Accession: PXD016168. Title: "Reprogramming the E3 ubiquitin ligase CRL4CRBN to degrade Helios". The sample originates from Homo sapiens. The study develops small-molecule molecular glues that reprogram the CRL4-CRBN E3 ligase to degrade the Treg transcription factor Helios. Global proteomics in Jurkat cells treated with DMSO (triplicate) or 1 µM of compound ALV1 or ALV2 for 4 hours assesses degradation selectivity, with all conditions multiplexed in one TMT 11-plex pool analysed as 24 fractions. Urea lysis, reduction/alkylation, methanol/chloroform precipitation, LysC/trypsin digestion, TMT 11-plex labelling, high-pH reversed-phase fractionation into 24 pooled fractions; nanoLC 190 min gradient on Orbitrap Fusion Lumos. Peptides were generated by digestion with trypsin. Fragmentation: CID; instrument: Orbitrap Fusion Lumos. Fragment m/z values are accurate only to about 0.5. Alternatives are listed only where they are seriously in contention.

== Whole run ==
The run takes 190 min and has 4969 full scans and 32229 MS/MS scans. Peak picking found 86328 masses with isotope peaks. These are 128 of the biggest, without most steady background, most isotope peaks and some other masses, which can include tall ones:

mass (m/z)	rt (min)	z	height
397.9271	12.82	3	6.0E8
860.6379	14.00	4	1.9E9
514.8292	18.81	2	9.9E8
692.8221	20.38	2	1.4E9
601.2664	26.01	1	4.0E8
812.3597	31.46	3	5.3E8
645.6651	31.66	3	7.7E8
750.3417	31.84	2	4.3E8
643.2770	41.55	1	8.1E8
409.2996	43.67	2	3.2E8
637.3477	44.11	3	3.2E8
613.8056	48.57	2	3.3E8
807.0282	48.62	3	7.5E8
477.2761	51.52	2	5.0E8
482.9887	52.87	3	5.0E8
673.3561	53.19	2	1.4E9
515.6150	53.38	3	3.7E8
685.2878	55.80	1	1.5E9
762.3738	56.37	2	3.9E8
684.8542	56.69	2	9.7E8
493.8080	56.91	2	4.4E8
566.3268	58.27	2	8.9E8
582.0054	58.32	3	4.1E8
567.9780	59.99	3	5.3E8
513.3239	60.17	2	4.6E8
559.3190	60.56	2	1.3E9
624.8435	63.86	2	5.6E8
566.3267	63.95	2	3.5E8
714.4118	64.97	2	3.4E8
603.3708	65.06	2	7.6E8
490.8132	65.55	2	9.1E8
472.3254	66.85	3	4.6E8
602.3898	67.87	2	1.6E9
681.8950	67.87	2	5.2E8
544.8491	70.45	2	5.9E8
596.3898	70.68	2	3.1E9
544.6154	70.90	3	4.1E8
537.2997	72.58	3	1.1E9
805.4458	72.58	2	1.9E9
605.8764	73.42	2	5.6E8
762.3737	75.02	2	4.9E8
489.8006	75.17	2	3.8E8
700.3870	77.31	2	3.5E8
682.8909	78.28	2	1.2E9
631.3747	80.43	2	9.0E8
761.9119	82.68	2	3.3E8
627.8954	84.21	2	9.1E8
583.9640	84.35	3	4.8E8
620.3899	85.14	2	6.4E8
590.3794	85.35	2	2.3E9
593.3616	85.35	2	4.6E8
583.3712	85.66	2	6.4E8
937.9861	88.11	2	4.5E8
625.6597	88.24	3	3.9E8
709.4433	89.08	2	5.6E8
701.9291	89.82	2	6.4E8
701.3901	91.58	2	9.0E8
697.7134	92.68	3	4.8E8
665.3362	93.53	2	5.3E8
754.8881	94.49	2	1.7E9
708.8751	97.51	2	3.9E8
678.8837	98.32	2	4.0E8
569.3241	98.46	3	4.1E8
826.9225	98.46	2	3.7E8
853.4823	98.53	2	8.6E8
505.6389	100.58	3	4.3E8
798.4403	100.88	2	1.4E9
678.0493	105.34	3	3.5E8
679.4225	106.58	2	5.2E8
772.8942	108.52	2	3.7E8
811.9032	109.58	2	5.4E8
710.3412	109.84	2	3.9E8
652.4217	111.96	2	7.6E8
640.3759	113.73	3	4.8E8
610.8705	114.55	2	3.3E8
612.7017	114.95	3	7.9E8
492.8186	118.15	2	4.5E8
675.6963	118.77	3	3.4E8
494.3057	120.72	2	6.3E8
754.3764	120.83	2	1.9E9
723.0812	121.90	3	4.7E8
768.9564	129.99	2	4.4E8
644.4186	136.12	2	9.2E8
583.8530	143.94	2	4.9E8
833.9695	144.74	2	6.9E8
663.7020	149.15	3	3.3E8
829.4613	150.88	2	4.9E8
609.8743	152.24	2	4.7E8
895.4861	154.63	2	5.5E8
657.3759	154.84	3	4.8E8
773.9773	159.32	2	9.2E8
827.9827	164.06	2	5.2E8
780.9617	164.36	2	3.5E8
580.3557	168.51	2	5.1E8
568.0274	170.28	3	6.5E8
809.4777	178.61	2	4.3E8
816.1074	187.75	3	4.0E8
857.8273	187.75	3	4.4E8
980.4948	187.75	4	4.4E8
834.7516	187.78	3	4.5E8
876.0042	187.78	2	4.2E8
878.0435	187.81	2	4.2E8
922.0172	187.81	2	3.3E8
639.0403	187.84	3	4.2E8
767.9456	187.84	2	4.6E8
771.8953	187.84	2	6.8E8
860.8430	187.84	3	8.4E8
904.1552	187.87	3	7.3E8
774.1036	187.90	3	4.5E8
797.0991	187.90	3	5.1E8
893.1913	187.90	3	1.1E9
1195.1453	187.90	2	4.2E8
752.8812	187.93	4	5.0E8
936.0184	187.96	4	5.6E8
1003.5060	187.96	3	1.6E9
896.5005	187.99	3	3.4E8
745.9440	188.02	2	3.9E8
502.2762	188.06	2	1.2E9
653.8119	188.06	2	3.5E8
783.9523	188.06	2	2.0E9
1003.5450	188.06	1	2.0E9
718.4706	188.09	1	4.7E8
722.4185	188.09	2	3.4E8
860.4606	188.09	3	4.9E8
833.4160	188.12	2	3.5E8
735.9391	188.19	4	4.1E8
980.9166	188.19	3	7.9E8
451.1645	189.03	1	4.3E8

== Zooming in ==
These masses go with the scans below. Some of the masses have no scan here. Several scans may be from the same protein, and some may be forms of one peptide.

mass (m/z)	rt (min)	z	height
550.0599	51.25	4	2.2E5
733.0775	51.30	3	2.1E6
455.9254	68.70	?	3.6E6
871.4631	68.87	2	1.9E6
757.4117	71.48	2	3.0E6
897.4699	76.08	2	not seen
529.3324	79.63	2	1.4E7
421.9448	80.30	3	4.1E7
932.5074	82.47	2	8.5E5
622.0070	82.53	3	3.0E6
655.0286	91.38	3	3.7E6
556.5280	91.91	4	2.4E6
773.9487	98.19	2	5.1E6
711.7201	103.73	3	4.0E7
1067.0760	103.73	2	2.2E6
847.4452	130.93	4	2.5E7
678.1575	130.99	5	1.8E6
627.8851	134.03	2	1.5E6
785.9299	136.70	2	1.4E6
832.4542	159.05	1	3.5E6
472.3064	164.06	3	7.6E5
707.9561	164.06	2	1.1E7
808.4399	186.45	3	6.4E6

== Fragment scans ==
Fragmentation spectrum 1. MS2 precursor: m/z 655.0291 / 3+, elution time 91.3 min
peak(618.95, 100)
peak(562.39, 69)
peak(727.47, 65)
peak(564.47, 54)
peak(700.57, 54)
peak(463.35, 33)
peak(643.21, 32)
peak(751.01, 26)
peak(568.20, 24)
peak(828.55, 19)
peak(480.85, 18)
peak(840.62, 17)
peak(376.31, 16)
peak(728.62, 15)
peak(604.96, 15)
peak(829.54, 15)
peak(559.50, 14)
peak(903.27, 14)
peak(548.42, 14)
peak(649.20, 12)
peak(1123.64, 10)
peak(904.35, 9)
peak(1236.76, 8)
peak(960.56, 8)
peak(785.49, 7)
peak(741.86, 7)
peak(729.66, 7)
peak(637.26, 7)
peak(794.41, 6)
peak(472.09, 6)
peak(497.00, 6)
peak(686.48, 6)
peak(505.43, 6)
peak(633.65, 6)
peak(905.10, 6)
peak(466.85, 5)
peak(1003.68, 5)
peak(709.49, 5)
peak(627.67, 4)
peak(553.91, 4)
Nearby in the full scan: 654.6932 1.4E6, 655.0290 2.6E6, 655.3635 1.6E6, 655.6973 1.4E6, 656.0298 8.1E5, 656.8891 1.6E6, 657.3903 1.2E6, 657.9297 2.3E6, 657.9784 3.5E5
Fragment assignments:
376.31: y1
463.35: y2
564.47: y3
727.47: y4
840.62: y5
1003.68: y6
960.56: b6
480.85: b6 2+
1123.64: b7
562.39: b7 2+
1236.76: b8
618.95: b8 2+
700.57: b9 2+
751.01: b10 2+
794.41: b11 2+
709.49: y4-H2O
741.86: b10-H2O 2+
785.49: b11-H2O 2+
649.20: precursor-H2O 3+
728.62: y4 M+1
Leading candidate: (tmt)-REMVSQYLYTSK(tmt) - confident

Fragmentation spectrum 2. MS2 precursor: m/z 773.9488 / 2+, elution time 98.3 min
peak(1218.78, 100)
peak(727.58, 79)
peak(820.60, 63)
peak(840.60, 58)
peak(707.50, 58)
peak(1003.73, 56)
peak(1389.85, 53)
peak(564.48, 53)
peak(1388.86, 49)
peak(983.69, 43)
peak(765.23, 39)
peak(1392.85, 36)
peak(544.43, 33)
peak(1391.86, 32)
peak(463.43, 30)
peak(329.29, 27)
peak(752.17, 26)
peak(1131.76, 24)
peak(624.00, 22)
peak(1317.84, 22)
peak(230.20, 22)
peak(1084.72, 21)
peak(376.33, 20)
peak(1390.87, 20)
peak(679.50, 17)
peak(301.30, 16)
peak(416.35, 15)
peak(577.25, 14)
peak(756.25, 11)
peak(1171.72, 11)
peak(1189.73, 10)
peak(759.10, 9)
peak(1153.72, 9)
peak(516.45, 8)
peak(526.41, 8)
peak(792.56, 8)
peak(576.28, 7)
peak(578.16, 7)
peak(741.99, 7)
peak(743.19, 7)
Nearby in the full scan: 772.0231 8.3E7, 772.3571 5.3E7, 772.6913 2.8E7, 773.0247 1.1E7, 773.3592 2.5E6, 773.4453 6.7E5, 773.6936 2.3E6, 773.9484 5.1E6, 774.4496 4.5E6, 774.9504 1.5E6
Against scan 1, the neutral mass is about 416.18 Da lighter. Shared peaks include that scan's y1, y2, y3, y4, y5 and y6. Moved by the same mass: scan 1's b6 to 544.43 (b3 here), b7 to 707.50 (b4 here), b8 to 820.60 (b5 here).
Fragment assignments:
376.33: y1
463.43: y2
564.48: y3
727.58: y4
840.60: y5
1003.73: y6
1131.76: y7
1218.78: y8
329.29: b1
416.35: b2
544.43: b3
707.50: b4
820.60: b5
983.69: b6
1084.72: b7
1171.72: b8
526.41: b3-H2O
1153.72: b8-H2O
301.30: a1
516.45: a3
679.50: a4
792.56: a5
765.23: precursor-H2O 2+
Leading candidate: (tmt)-VSQYLYTSK(tmt) - confident

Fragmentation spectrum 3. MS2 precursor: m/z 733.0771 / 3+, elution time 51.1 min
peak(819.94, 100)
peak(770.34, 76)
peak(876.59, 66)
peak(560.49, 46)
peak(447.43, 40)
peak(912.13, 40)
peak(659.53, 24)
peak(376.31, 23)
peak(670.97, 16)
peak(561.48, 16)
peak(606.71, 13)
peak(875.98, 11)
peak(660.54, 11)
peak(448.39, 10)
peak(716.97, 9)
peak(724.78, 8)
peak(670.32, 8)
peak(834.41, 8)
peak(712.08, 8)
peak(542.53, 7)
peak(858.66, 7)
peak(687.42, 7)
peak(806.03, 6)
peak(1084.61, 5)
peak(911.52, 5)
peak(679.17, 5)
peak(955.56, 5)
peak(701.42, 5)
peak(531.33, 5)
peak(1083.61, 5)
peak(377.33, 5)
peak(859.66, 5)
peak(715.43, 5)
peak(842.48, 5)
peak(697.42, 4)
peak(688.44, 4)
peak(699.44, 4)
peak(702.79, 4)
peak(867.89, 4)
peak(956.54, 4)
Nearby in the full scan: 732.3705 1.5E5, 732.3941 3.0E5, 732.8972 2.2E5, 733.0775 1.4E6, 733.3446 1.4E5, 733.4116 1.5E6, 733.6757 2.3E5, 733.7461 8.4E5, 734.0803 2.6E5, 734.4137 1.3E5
Fragment assignments:
376.31: y1
447.43: y2
560.49: y3
659.53: y4
858.66: y6
842.48: b5
955.56: b6
1083.61: b7
606.71: b8 2+
670.32: b9 2+
770.34: b11 2+
875.98: b13 2+
911.52: b14 2+
377.33: y1 M+1
448.39: y2 M+1
561.48: y3 M+1
660.54: y4 M+1
956.54: b6 M+1
Leading candidate: (tmt)-HM(ox)QAELQQQQAVLAK(tmt) - confident

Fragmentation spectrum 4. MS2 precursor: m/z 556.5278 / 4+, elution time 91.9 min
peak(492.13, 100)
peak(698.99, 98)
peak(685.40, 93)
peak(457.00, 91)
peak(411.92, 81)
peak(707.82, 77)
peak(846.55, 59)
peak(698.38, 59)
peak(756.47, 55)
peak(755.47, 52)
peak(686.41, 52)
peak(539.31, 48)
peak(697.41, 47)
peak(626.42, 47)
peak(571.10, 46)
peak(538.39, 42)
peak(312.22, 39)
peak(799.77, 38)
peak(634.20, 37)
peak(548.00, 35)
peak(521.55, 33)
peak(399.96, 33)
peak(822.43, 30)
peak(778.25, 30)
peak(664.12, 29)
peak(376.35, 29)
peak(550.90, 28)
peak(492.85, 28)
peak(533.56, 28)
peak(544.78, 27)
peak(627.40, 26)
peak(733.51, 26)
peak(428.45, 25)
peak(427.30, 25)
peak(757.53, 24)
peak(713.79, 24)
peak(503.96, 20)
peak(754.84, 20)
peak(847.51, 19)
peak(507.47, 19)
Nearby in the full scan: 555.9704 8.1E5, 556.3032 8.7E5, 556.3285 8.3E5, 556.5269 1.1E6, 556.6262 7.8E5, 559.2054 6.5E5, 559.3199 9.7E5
Fragment assignments:
312.22: y2
427.30: y3
626.42: y5
697.41: y6
713.79: y12 2+
778.25: y13 2+
846.55: y14 2+
399.96: b5 2+
428.45: b6 2+
521.55: b7 2+
571.10: b8 2+
664.12: b9 2+
707.82: b10 2+
799.77: b12 2+
754.84: b11-H2O 2+
Leading candidate: (tmt)-NSTHEGWVWSLAAQDHR - confident

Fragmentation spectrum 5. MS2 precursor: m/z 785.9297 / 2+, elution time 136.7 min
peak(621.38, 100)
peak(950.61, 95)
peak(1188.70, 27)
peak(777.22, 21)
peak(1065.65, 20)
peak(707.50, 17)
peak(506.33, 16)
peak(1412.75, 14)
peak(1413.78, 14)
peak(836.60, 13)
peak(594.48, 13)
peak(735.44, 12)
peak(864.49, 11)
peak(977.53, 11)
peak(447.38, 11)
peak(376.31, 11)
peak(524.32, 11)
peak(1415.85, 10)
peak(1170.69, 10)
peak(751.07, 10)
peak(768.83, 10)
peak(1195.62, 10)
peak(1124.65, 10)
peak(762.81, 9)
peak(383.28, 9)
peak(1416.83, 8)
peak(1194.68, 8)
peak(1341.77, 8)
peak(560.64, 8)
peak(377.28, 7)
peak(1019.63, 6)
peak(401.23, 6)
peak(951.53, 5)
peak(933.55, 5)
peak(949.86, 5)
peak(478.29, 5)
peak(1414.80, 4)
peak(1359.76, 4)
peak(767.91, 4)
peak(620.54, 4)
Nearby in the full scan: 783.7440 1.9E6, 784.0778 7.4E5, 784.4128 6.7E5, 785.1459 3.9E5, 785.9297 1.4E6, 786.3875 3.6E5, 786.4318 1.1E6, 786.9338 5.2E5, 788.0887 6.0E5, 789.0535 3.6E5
Fragment assignments:
376.31: y1
447.38: y2
594.48: y3
707.50: y4
836.60: y5
950.61: y6
1065.65: y7
1194.68: y8
377.28: b1
506.33: b2
621.38: b3
735.44: b4
864.49: b5
977.53: b6
1124.65: b7
1195.62: b8
933.55: y6-NH3
524.32: y7-H2O 2+
478.29: a2
777.22: precursor-H2O 2+
951.53: y6 M+1
Leading candidate: (tmt)-FEN(deam)NELFAK(tmt) - likely; else (tmt)-FENN(deam)ELFAK(tmt) - unlikely
Too few site-determining ions to place the modification firmly.

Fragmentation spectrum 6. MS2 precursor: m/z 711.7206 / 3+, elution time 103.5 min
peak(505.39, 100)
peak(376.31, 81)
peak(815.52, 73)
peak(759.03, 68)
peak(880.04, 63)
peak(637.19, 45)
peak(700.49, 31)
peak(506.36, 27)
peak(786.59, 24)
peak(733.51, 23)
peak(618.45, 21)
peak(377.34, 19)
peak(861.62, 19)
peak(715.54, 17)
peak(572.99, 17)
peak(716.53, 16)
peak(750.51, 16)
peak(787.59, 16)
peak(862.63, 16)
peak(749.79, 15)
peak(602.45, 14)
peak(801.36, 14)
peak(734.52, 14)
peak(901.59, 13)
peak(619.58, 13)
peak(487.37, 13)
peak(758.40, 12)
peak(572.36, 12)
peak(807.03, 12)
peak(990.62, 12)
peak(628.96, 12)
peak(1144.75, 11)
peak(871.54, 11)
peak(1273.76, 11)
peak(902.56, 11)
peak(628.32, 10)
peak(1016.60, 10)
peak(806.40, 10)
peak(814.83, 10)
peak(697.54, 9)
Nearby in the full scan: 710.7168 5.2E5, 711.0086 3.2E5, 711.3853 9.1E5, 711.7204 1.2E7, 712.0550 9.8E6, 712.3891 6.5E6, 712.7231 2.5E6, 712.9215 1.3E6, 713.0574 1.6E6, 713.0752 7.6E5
Fragment assignments:
376.31: y1
505.39: y2
618.45: y3
733.51: y4
861.62: y5
990.62: y6
602.45: b4
715.54: b5
786.59: b6
901.59: b7
572.36: b9 2+
637.19: b10 2+
758.40: b12 2+
487.37: y2-H2O
697.54: b5-H2O
377.34: y1 M+1
506.36: y2 M+1
734.52: y4 M+1
787.59: b6 M+1
Leading candidate: (tmt)-LASTIADNQEQDLEK(tmt) - confident

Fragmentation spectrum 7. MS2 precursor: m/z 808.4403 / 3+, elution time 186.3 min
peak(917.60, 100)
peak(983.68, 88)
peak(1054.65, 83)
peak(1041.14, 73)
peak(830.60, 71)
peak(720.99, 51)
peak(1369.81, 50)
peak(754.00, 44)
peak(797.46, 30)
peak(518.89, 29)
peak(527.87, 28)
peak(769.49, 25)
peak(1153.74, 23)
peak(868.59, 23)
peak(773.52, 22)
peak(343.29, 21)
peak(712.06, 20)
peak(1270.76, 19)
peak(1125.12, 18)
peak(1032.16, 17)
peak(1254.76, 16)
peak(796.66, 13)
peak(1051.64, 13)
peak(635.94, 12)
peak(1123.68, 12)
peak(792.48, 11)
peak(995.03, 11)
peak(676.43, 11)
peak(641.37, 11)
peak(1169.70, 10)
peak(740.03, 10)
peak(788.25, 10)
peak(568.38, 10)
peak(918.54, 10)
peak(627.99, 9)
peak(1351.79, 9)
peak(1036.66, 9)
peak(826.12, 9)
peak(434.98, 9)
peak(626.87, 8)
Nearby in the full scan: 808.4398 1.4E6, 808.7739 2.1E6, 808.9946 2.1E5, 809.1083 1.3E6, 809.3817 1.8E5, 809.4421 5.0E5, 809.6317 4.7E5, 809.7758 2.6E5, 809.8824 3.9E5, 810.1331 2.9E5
Fragment assignments:
676.43: y5
773.52: y6
830.60: y7
917.60: y8
1054.65: y9
527.87: y9 2+
1153.74: y10
1254.76: y11
627.99: y11 2+
720.99: y12 2+
1041.14: y19 2+
343.29: b1
641.37: b4
769.49: b6
868.59: b7
434.98: b7 2+
983.68: b8
1169.70: b9
1270.76: b10
635.94: b10 2+
1369.81: b11
754.00: b12 2+
797.46: b13 2+
826.12: b14 2+
995.03: b17 2+
1051.64: b18 2+
1125.12: b19 2+
1036.66: y9-H2O
568.38: y10-H2O 2+
712.06: y12-H2O 2+
1032.16: y19-H2O 2+
626.87: b10-H2O 2+
1351.79: b11-H2O
918.54: y8 M+1
Leading candidate: (tmt)-IPNSGAVDWTVHSGPQLLFR - confident

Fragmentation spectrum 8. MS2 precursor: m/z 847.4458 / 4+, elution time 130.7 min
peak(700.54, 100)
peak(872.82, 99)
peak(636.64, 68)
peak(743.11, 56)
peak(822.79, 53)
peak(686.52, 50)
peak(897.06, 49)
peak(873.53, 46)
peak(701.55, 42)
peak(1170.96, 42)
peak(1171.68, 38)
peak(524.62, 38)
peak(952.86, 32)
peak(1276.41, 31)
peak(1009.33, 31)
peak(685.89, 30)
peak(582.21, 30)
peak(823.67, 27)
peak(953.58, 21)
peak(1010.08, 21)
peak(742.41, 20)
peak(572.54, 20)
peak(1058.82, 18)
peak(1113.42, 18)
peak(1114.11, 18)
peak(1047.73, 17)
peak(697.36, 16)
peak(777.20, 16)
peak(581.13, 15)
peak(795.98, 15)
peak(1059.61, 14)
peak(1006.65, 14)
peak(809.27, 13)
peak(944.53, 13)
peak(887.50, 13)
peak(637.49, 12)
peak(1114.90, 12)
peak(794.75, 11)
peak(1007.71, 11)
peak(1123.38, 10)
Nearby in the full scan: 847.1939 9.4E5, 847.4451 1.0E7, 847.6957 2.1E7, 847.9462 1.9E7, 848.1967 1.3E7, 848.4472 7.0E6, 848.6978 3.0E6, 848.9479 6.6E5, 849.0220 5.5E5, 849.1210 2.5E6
Fragment assignments:
700.54: y4
1047.73: y7
524.62: y7 2+
872.82: y14 2+
952.86: y15 2+
1009.33: y16 2+
1058.82: y17 2+
794.75: y19 3+
1006.65: b7
572.54: b8 2+
636.64: b9 2+
685.89: b10 2+
742.41: b11 2+
822.79: b12 2+
1170.96: b19 2+
697.36: b5-H2O
582.21: y14 3+ or y8 2+
701.55: y4 M+1
1007.71: b7 M+1
Leading candidate: (tmt)-LAATEQYHQVLC(cam)PGPSQDDPLHPLNK(tmt) - probable

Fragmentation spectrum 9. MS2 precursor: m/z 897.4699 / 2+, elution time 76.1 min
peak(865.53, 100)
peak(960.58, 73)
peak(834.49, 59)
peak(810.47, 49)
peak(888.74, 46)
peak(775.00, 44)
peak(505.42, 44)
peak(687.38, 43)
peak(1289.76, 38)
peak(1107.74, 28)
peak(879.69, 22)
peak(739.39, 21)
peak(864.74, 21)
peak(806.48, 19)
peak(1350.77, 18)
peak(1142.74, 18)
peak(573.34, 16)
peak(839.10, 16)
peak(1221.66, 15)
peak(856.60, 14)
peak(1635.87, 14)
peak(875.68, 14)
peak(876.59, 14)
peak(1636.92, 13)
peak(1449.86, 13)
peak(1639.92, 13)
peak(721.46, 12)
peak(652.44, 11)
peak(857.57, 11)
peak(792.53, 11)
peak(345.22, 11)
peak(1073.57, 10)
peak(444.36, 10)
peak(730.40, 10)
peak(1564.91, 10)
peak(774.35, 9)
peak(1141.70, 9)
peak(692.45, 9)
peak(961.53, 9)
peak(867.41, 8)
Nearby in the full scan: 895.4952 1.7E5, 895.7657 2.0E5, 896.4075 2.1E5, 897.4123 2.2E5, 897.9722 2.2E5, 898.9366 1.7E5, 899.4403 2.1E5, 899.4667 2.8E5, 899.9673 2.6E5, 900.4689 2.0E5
Fragment assignments:
505.42: y2
721.46: y4
792.53: y5
960.58: y7
1107.74: y8
1221.66: y9
1350.77: y10
1449.86: y11
345.22: b1
444.36: b2
573.34: b3
687.38: b4
834.49: b5
1073.57: b8
1289.76: b10
806.48: a5
888.74: precursor-H2O 2+
961.53: y7 M+1
Leading candidate: (tmt)-DVQ(deam)NFPAATDEK(tmt) - probable

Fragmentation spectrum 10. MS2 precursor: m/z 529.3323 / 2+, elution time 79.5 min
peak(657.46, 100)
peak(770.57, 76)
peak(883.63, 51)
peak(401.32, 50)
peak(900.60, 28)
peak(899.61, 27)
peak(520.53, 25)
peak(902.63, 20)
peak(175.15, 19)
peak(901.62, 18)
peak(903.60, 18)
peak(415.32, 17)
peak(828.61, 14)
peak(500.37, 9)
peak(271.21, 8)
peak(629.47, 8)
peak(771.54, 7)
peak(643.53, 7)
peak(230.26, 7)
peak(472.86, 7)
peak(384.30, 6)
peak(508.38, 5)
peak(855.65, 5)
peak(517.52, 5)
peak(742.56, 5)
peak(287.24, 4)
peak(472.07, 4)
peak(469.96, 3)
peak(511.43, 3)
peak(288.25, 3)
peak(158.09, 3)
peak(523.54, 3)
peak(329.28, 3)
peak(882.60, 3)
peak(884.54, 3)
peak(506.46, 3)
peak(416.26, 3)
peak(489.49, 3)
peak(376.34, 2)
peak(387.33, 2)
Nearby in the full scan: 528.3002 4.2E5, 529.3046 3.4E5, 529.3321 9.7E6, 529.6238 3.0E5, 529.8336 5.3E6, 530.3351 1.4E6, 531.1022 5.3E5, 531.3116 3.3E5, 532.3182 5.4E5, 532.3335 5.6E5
Fragment assignments:
175.15: y1
288.25: y2
401.32: y3
643.53: y5
287.24: b1
415.32: b2
657.46: b4
770.57: b5
883.63: b6
158.09: y1-NH3
271.21: y2-NH3
384.30: y3-NH3
511.43: b3-NH3
387.33: a2
500.37: a3
629.47: a4
742.56: a5
855.65: a6
520.53: precursor-H2O 2+
416.26: b2 M+1
884.54: b6 M+1
Leading candidate: (tmt)-GQLELLR - confident

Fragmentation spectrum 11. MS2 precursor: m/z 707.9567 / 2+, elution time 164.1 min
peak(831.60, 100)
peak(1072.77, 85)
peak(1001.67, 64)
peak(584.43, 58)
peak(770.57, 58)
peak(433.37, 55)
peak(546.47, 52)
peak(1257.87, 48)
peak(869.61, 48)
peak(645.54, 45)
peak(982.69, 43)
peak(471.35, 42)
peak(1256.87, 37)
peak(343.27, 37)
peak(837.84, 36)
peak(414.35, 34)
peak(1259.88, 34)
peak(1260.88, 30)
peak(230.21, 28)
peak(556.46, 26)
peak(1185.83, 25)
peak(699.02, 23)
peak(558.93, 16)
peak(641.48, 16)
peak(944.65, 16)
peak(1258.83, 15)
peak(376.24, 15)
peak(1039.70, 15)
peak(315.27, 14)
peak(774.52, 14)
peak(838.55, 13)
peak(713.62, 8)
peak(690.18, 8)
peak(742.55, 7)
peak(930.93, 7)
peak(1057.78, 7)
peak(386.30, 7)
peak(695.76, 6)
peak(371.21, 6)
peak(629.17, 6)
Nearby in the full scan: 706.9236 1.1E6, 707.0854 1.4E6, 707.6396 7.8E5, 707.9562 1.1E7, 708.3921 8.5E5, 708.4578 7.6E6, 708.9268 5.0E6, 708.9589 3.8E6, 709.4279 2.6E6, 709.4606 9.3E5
Fragment assignments:
376.24: y1
433.37: y2
546.47: y3
645.54: y4
774.52: y5
831.60: y6
944.65: y7
1001.67: y8
1072.77: y9
343.27: b1
414.35: b2
471.35: b3
584.43: b4
641.48: b5
770.57: b6
869.61: b7
982.69: b8
1039.70: b9
315.27: a1
386.30: a2
556.46: a4
742.55: a6
699.02: precursor-H2O 2+
Leading candidate: (tmt)-LAGIGEVLGK(tmt) - confident

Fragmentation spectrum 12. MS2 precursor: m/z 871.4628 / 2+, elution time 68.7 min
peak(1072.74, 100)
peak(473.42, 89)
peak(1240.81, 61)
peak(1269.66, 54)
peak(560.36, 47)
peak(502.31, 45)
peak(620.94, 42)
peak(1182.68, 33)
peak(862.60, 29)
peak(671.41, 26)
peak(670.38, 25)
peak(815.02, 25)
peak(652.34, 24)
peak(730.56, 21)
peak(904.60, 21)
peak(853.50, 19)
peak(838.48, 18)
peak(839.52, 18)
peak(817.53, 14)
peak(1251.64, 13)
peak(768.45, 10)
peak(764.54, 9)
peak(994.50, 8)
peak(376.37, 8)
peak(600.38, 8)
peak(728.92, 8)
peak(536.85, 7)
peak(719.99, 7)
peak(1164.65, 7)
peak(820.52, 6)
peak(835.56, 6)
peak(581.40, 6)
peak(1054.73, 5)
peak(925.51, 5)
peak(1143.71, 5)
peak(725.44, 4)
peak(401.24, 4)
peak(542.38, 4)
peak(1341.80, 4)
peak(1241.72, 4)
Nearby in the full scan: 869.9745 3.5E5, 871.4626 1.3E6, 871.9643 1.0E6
Fragment assignments:
376.37: y1
473.42: y2
560.36: y3
730.56: y5
817.53: y6
904.60: y7
1072.74: y9
536.85: y9 2+
1143.71: y10
1240.81: y11
620.94: y11 2+
1341.80: y12
671.41: y12 2+
728.92: y13 2+
764.54: y14 2+
815.02: y15 2+
401.24: b4
502.31: b5
670.38: b7
838.48: b9
925.51: b10
1182.68: b13
1269.66: b14
542.38: y3-H2O
1054.73: y9-H2O
719.99: y13-H2O 2+
581.40: b6-H2O
652.34: b7-H2O
820.52: b9-H2O
994.50: b11-H2O
1164.65: b13-H2O
1251.64: b14-H2O
862.60: precursor-H2O 2+
Leading candidate: (ac)-ATADTPAPASSGLSPK(tmt) - confident

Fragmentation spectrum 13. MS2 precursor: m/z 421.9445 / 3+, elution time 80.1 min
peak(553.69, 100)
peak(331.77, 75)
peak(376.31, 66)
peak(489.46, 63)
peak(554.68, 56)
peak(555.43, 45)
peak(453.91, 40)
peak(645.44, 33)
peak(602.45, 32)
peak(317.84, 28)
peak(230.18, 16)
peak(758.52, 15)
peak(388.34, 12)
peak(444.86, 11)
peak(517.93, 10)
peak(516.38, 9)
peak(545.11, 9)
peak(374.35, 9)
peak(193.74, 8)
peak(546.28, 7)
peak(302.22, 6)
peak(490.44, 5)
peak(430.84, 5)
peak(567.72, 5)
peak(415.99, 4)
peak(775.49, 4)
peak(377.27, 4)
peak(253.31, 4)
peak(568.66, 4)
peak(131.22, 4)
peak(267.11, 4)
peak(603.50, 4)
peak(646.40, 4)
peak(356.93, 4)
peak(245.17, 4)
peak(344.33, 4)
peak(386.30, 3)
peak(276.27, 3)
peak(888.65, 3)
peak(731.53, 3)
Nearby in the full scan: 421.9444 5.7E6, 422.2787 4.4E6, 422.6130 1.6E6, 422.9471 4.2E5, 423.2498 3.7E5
Fragment assignments:
376.31: y1
489.46: y2
245.17: y2 2+
602.45: y3
331.77: b4 2+
775.49: b5
388.34: b5 2+
888.65: b6
444.86: b6 2+
377.27: y1 M+1
490.44: y2 M+1
603.50: y3 M+1
Leading candidate: (tmt)-TPPHLLK(tmt) - possible; else (tmt)-FGDLILK(tmt) - unlikely
The evidence is split between these peptides.

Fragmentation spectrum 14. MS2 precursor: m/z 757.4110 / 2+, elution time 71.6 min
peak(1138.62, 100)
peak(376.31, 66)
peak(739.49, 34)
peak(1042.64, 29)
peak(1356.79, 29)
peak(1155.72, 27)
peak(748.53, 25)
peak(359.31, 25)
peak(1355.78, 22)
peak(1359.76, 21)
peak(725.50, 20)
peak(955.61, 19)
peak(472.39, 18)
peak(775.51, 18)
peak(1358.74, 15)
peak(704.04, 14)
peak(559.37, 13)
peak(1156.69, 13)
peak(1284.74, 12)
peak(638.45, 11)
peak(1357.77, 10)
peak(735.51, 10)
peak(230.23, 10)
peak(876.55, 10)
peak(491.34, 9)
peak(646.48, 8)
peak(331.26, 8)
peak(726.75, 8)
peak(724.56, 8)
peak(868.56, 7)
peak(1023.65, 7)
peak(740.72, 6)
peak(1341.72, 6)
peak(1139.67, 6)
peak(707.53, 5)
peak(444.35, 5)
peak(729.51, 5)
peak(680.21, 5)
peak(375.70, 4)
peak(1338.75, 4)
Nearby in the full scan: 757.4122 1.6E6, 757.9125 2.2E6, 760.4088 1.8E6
Fragment assignments:
376.31: y1
491.34: y2
638.45: y3
739.49: y4
868.56: y5
955.61: y6
1042.64: y7
1155.72: y8
359.31: b1
472.39: b2
559.37: b3
646.48: b4
775.51: b5
876.55: b6
1023.65: b7
1138.62: b8
331.26: a1
444.35: a2
748.53: precursor-H2O 2+
1139.67: b8 M+1
1156.69: y8 M+1
Leading candidate: (tmt)-ELSSETFDK(tmt) - confident

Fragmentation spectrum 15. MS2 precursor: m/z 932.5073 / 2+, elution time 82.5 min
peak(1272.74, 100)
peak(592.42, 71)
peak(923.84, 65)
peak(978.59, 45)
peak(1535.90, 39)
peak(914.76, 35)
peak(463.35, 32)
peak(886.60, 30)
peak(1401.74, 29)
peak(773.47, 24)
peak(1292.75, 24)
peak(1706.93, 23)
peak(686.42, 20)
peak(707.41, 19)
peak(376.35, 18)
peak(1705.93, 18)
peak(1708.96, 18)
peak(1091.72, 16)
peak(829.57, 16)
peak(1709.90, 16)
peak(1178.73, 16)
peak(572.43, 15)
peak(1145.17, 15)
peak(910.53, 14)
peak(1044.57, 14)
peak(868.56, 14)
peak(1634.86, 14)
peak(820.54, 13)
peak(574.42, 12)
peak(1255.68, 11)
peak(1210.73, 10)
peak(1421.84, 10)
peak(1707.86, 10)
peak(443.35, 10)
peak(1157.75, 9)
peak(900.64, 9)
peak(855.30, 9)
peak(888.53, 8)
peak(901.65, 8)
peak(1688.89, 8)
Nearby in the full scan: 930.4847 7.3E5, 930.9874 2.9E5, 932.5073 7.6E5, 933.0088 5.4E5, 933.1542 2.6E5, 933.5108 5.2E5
Fragment assignments:
376.35: y1
463.35: y2
592.42: y3
707.41: y4
820.54: y5
978.59: y7
1091.72: y8
1178.73: y9
1292.75: y10
1421.84: y11
1535.90: y12
443.35: b2
572.43: b3
686.42: b4
773.47: b5
886.60: b6
1044.57: b8
1157.75: b9
1272.74: b10
1401.74: b11
574.42: y3-H2O
868.56: b6-H2O
1255.68: b10-NH3
923.84: precursor-H2O 2+
Leading candidate: (tmt)-VNENSLGTLDESK(tmt) - confident

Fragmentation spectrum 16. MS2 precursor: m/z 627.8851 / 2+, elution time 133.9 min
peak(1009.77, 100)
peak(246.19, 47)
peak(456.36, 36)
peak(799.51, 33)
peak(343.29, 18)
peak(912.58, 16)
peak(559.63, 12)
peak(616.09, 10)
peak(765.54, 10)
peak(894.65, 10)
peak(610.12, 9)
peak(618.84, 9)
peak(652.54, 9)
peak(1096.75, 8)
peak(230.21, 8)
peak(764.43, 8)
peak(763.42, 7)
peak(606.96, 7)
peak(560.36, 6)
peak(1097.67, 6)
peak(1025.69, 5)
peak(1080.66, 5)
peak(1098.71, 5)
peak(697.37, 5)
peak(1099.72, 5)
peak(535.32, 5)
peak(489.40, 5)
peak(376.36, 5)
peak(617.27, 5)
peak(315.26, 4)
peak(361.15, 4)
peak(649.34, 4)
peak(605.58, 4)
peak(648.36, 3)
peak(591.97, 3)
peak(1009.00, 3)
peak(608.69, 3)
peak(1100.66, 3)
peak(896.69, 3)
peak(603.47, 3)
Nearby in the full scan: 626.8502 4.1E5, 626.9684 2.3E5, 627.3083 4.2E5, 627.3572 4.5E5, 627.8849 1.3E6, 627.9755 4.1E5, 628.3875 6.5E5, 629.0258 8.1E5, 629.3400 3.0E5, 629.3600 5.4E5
Fragment assignments:
246.19: y2
361.15: y3
603.47: y5
799.51: y7
912.58: y8
343.29: b1
456.36: b2
652.54: b4
765.54: b5
894.65: b6
1009.77: b7
1080.66: b8
535.32: b3-H2O
315.26: a1
618.84: precursor-H2O 2+
Leading candidate: (tmt)-IIPVIEDAR - probable; else (tmt)-IIPVLEDAR - unlikely
Leucine and isoleucine cannot be told apart here.

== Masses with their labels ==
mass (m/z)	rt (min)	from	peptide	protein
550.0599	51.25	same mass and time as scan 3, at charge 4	(tmt)-HM(ox)QAELQQQQAVLAK(tmt)	SPAG5
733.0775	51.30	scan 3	(tmt)-HM(ox)QAELQQQQAVLAK(tmt)	SPAG5
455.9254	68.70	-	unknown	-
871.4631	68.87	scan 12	(ac)-ATADTPAPASSGLSPK(tmt)	ZFC3H1
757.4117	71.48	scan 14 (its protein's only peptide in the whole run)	(tmt)-ELSSETFDK(tmt)	ZCCHC2 (rests on one peptide)
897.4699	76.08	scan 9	(tmt)-DVQ(deam)NFPAATDEK(tmt)	DIAPH1
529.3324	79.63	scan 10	(tmt)-GQLELLR	SMYD5
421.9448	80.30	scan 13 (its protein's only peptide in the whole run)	(tmt)-TPPHLLK(tmt) (only a guess)	GALNT18, if the peptide is right (rests on one peptide)
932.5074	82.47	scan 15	(tmt)-VNENSLGTLDESK(tmt)	WBP4
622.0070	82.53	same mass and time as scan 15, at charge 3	(tmt)-VNENSLGTLDESK(tmt)	WBP4
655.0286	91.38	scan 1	(tmt)-REMVSQYLYTSK(tmt)	DIAPH1
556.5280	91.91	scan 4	(tmt)-NSTHEGWVWSLAAQDHR	FBXW9
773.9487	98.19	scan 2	(tmt)-VSQYLYTSK(tmt)	DIAPH1
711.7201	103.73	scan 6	(tmt)-LASTIADNQEQDLEK(tmt)	SPAG5
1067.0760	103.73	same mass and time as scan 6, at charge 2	(tmt)-LASTIADNQEQDLEK(tmt)	SPAG5
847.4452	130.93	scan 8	(tmt)-LAATEQYHQVLC(cam)PGPSQDDPLHPLNK(tmt)	SMYD5
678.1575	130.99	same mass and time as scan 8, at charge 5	(tmt)-LAATEQYHQVLC(cam)PGPSQDDPLHPLNK(tmt)	SMYD5
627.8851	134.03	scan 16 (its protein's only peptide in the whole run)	(tmt)-IIPVIEDAR	FBL (or a close relative) (rests on one peptide)
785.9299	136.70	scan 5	(tmt)-FEN(deam)NELFAK(tmt) (site uncertain)	DIAPH1
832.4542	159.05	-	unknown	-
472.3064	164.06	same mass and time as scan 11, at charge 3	(tmt)-LAGIGEVLGK(tmt)	BANF1
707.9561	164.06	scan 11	(tmt)-LAGIGEVLGK(tmt)	BANF1
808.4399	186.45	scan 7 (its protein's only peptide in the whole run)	(tmt)-IPNSGAVDWTVHSGPQLLFR	MAP2K5 (rests on one peptide)

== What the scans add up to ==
- Scans 1, 2, 5 and 9: 4 peptides of Protein diaphanous homolog 1 (DIAPH1, O60610). These scans cover residues 122-133, 806-814 and 1072-1083 of its 1272 residues.
- Scans 3 and 6: 2 peptides of Sperm-associated antigen 5 (SPAG5, Q96R06). These scans cover residues 780-794 and 852-866 of its 1193 residues.
- Scans 8 and 10: 2 peptides of Protein-lysine N-trimethyltransferase SMYD5 (SMYD5, Q6GMV2). These scans cover residues 125-150 and 215-221 of its 418 residues.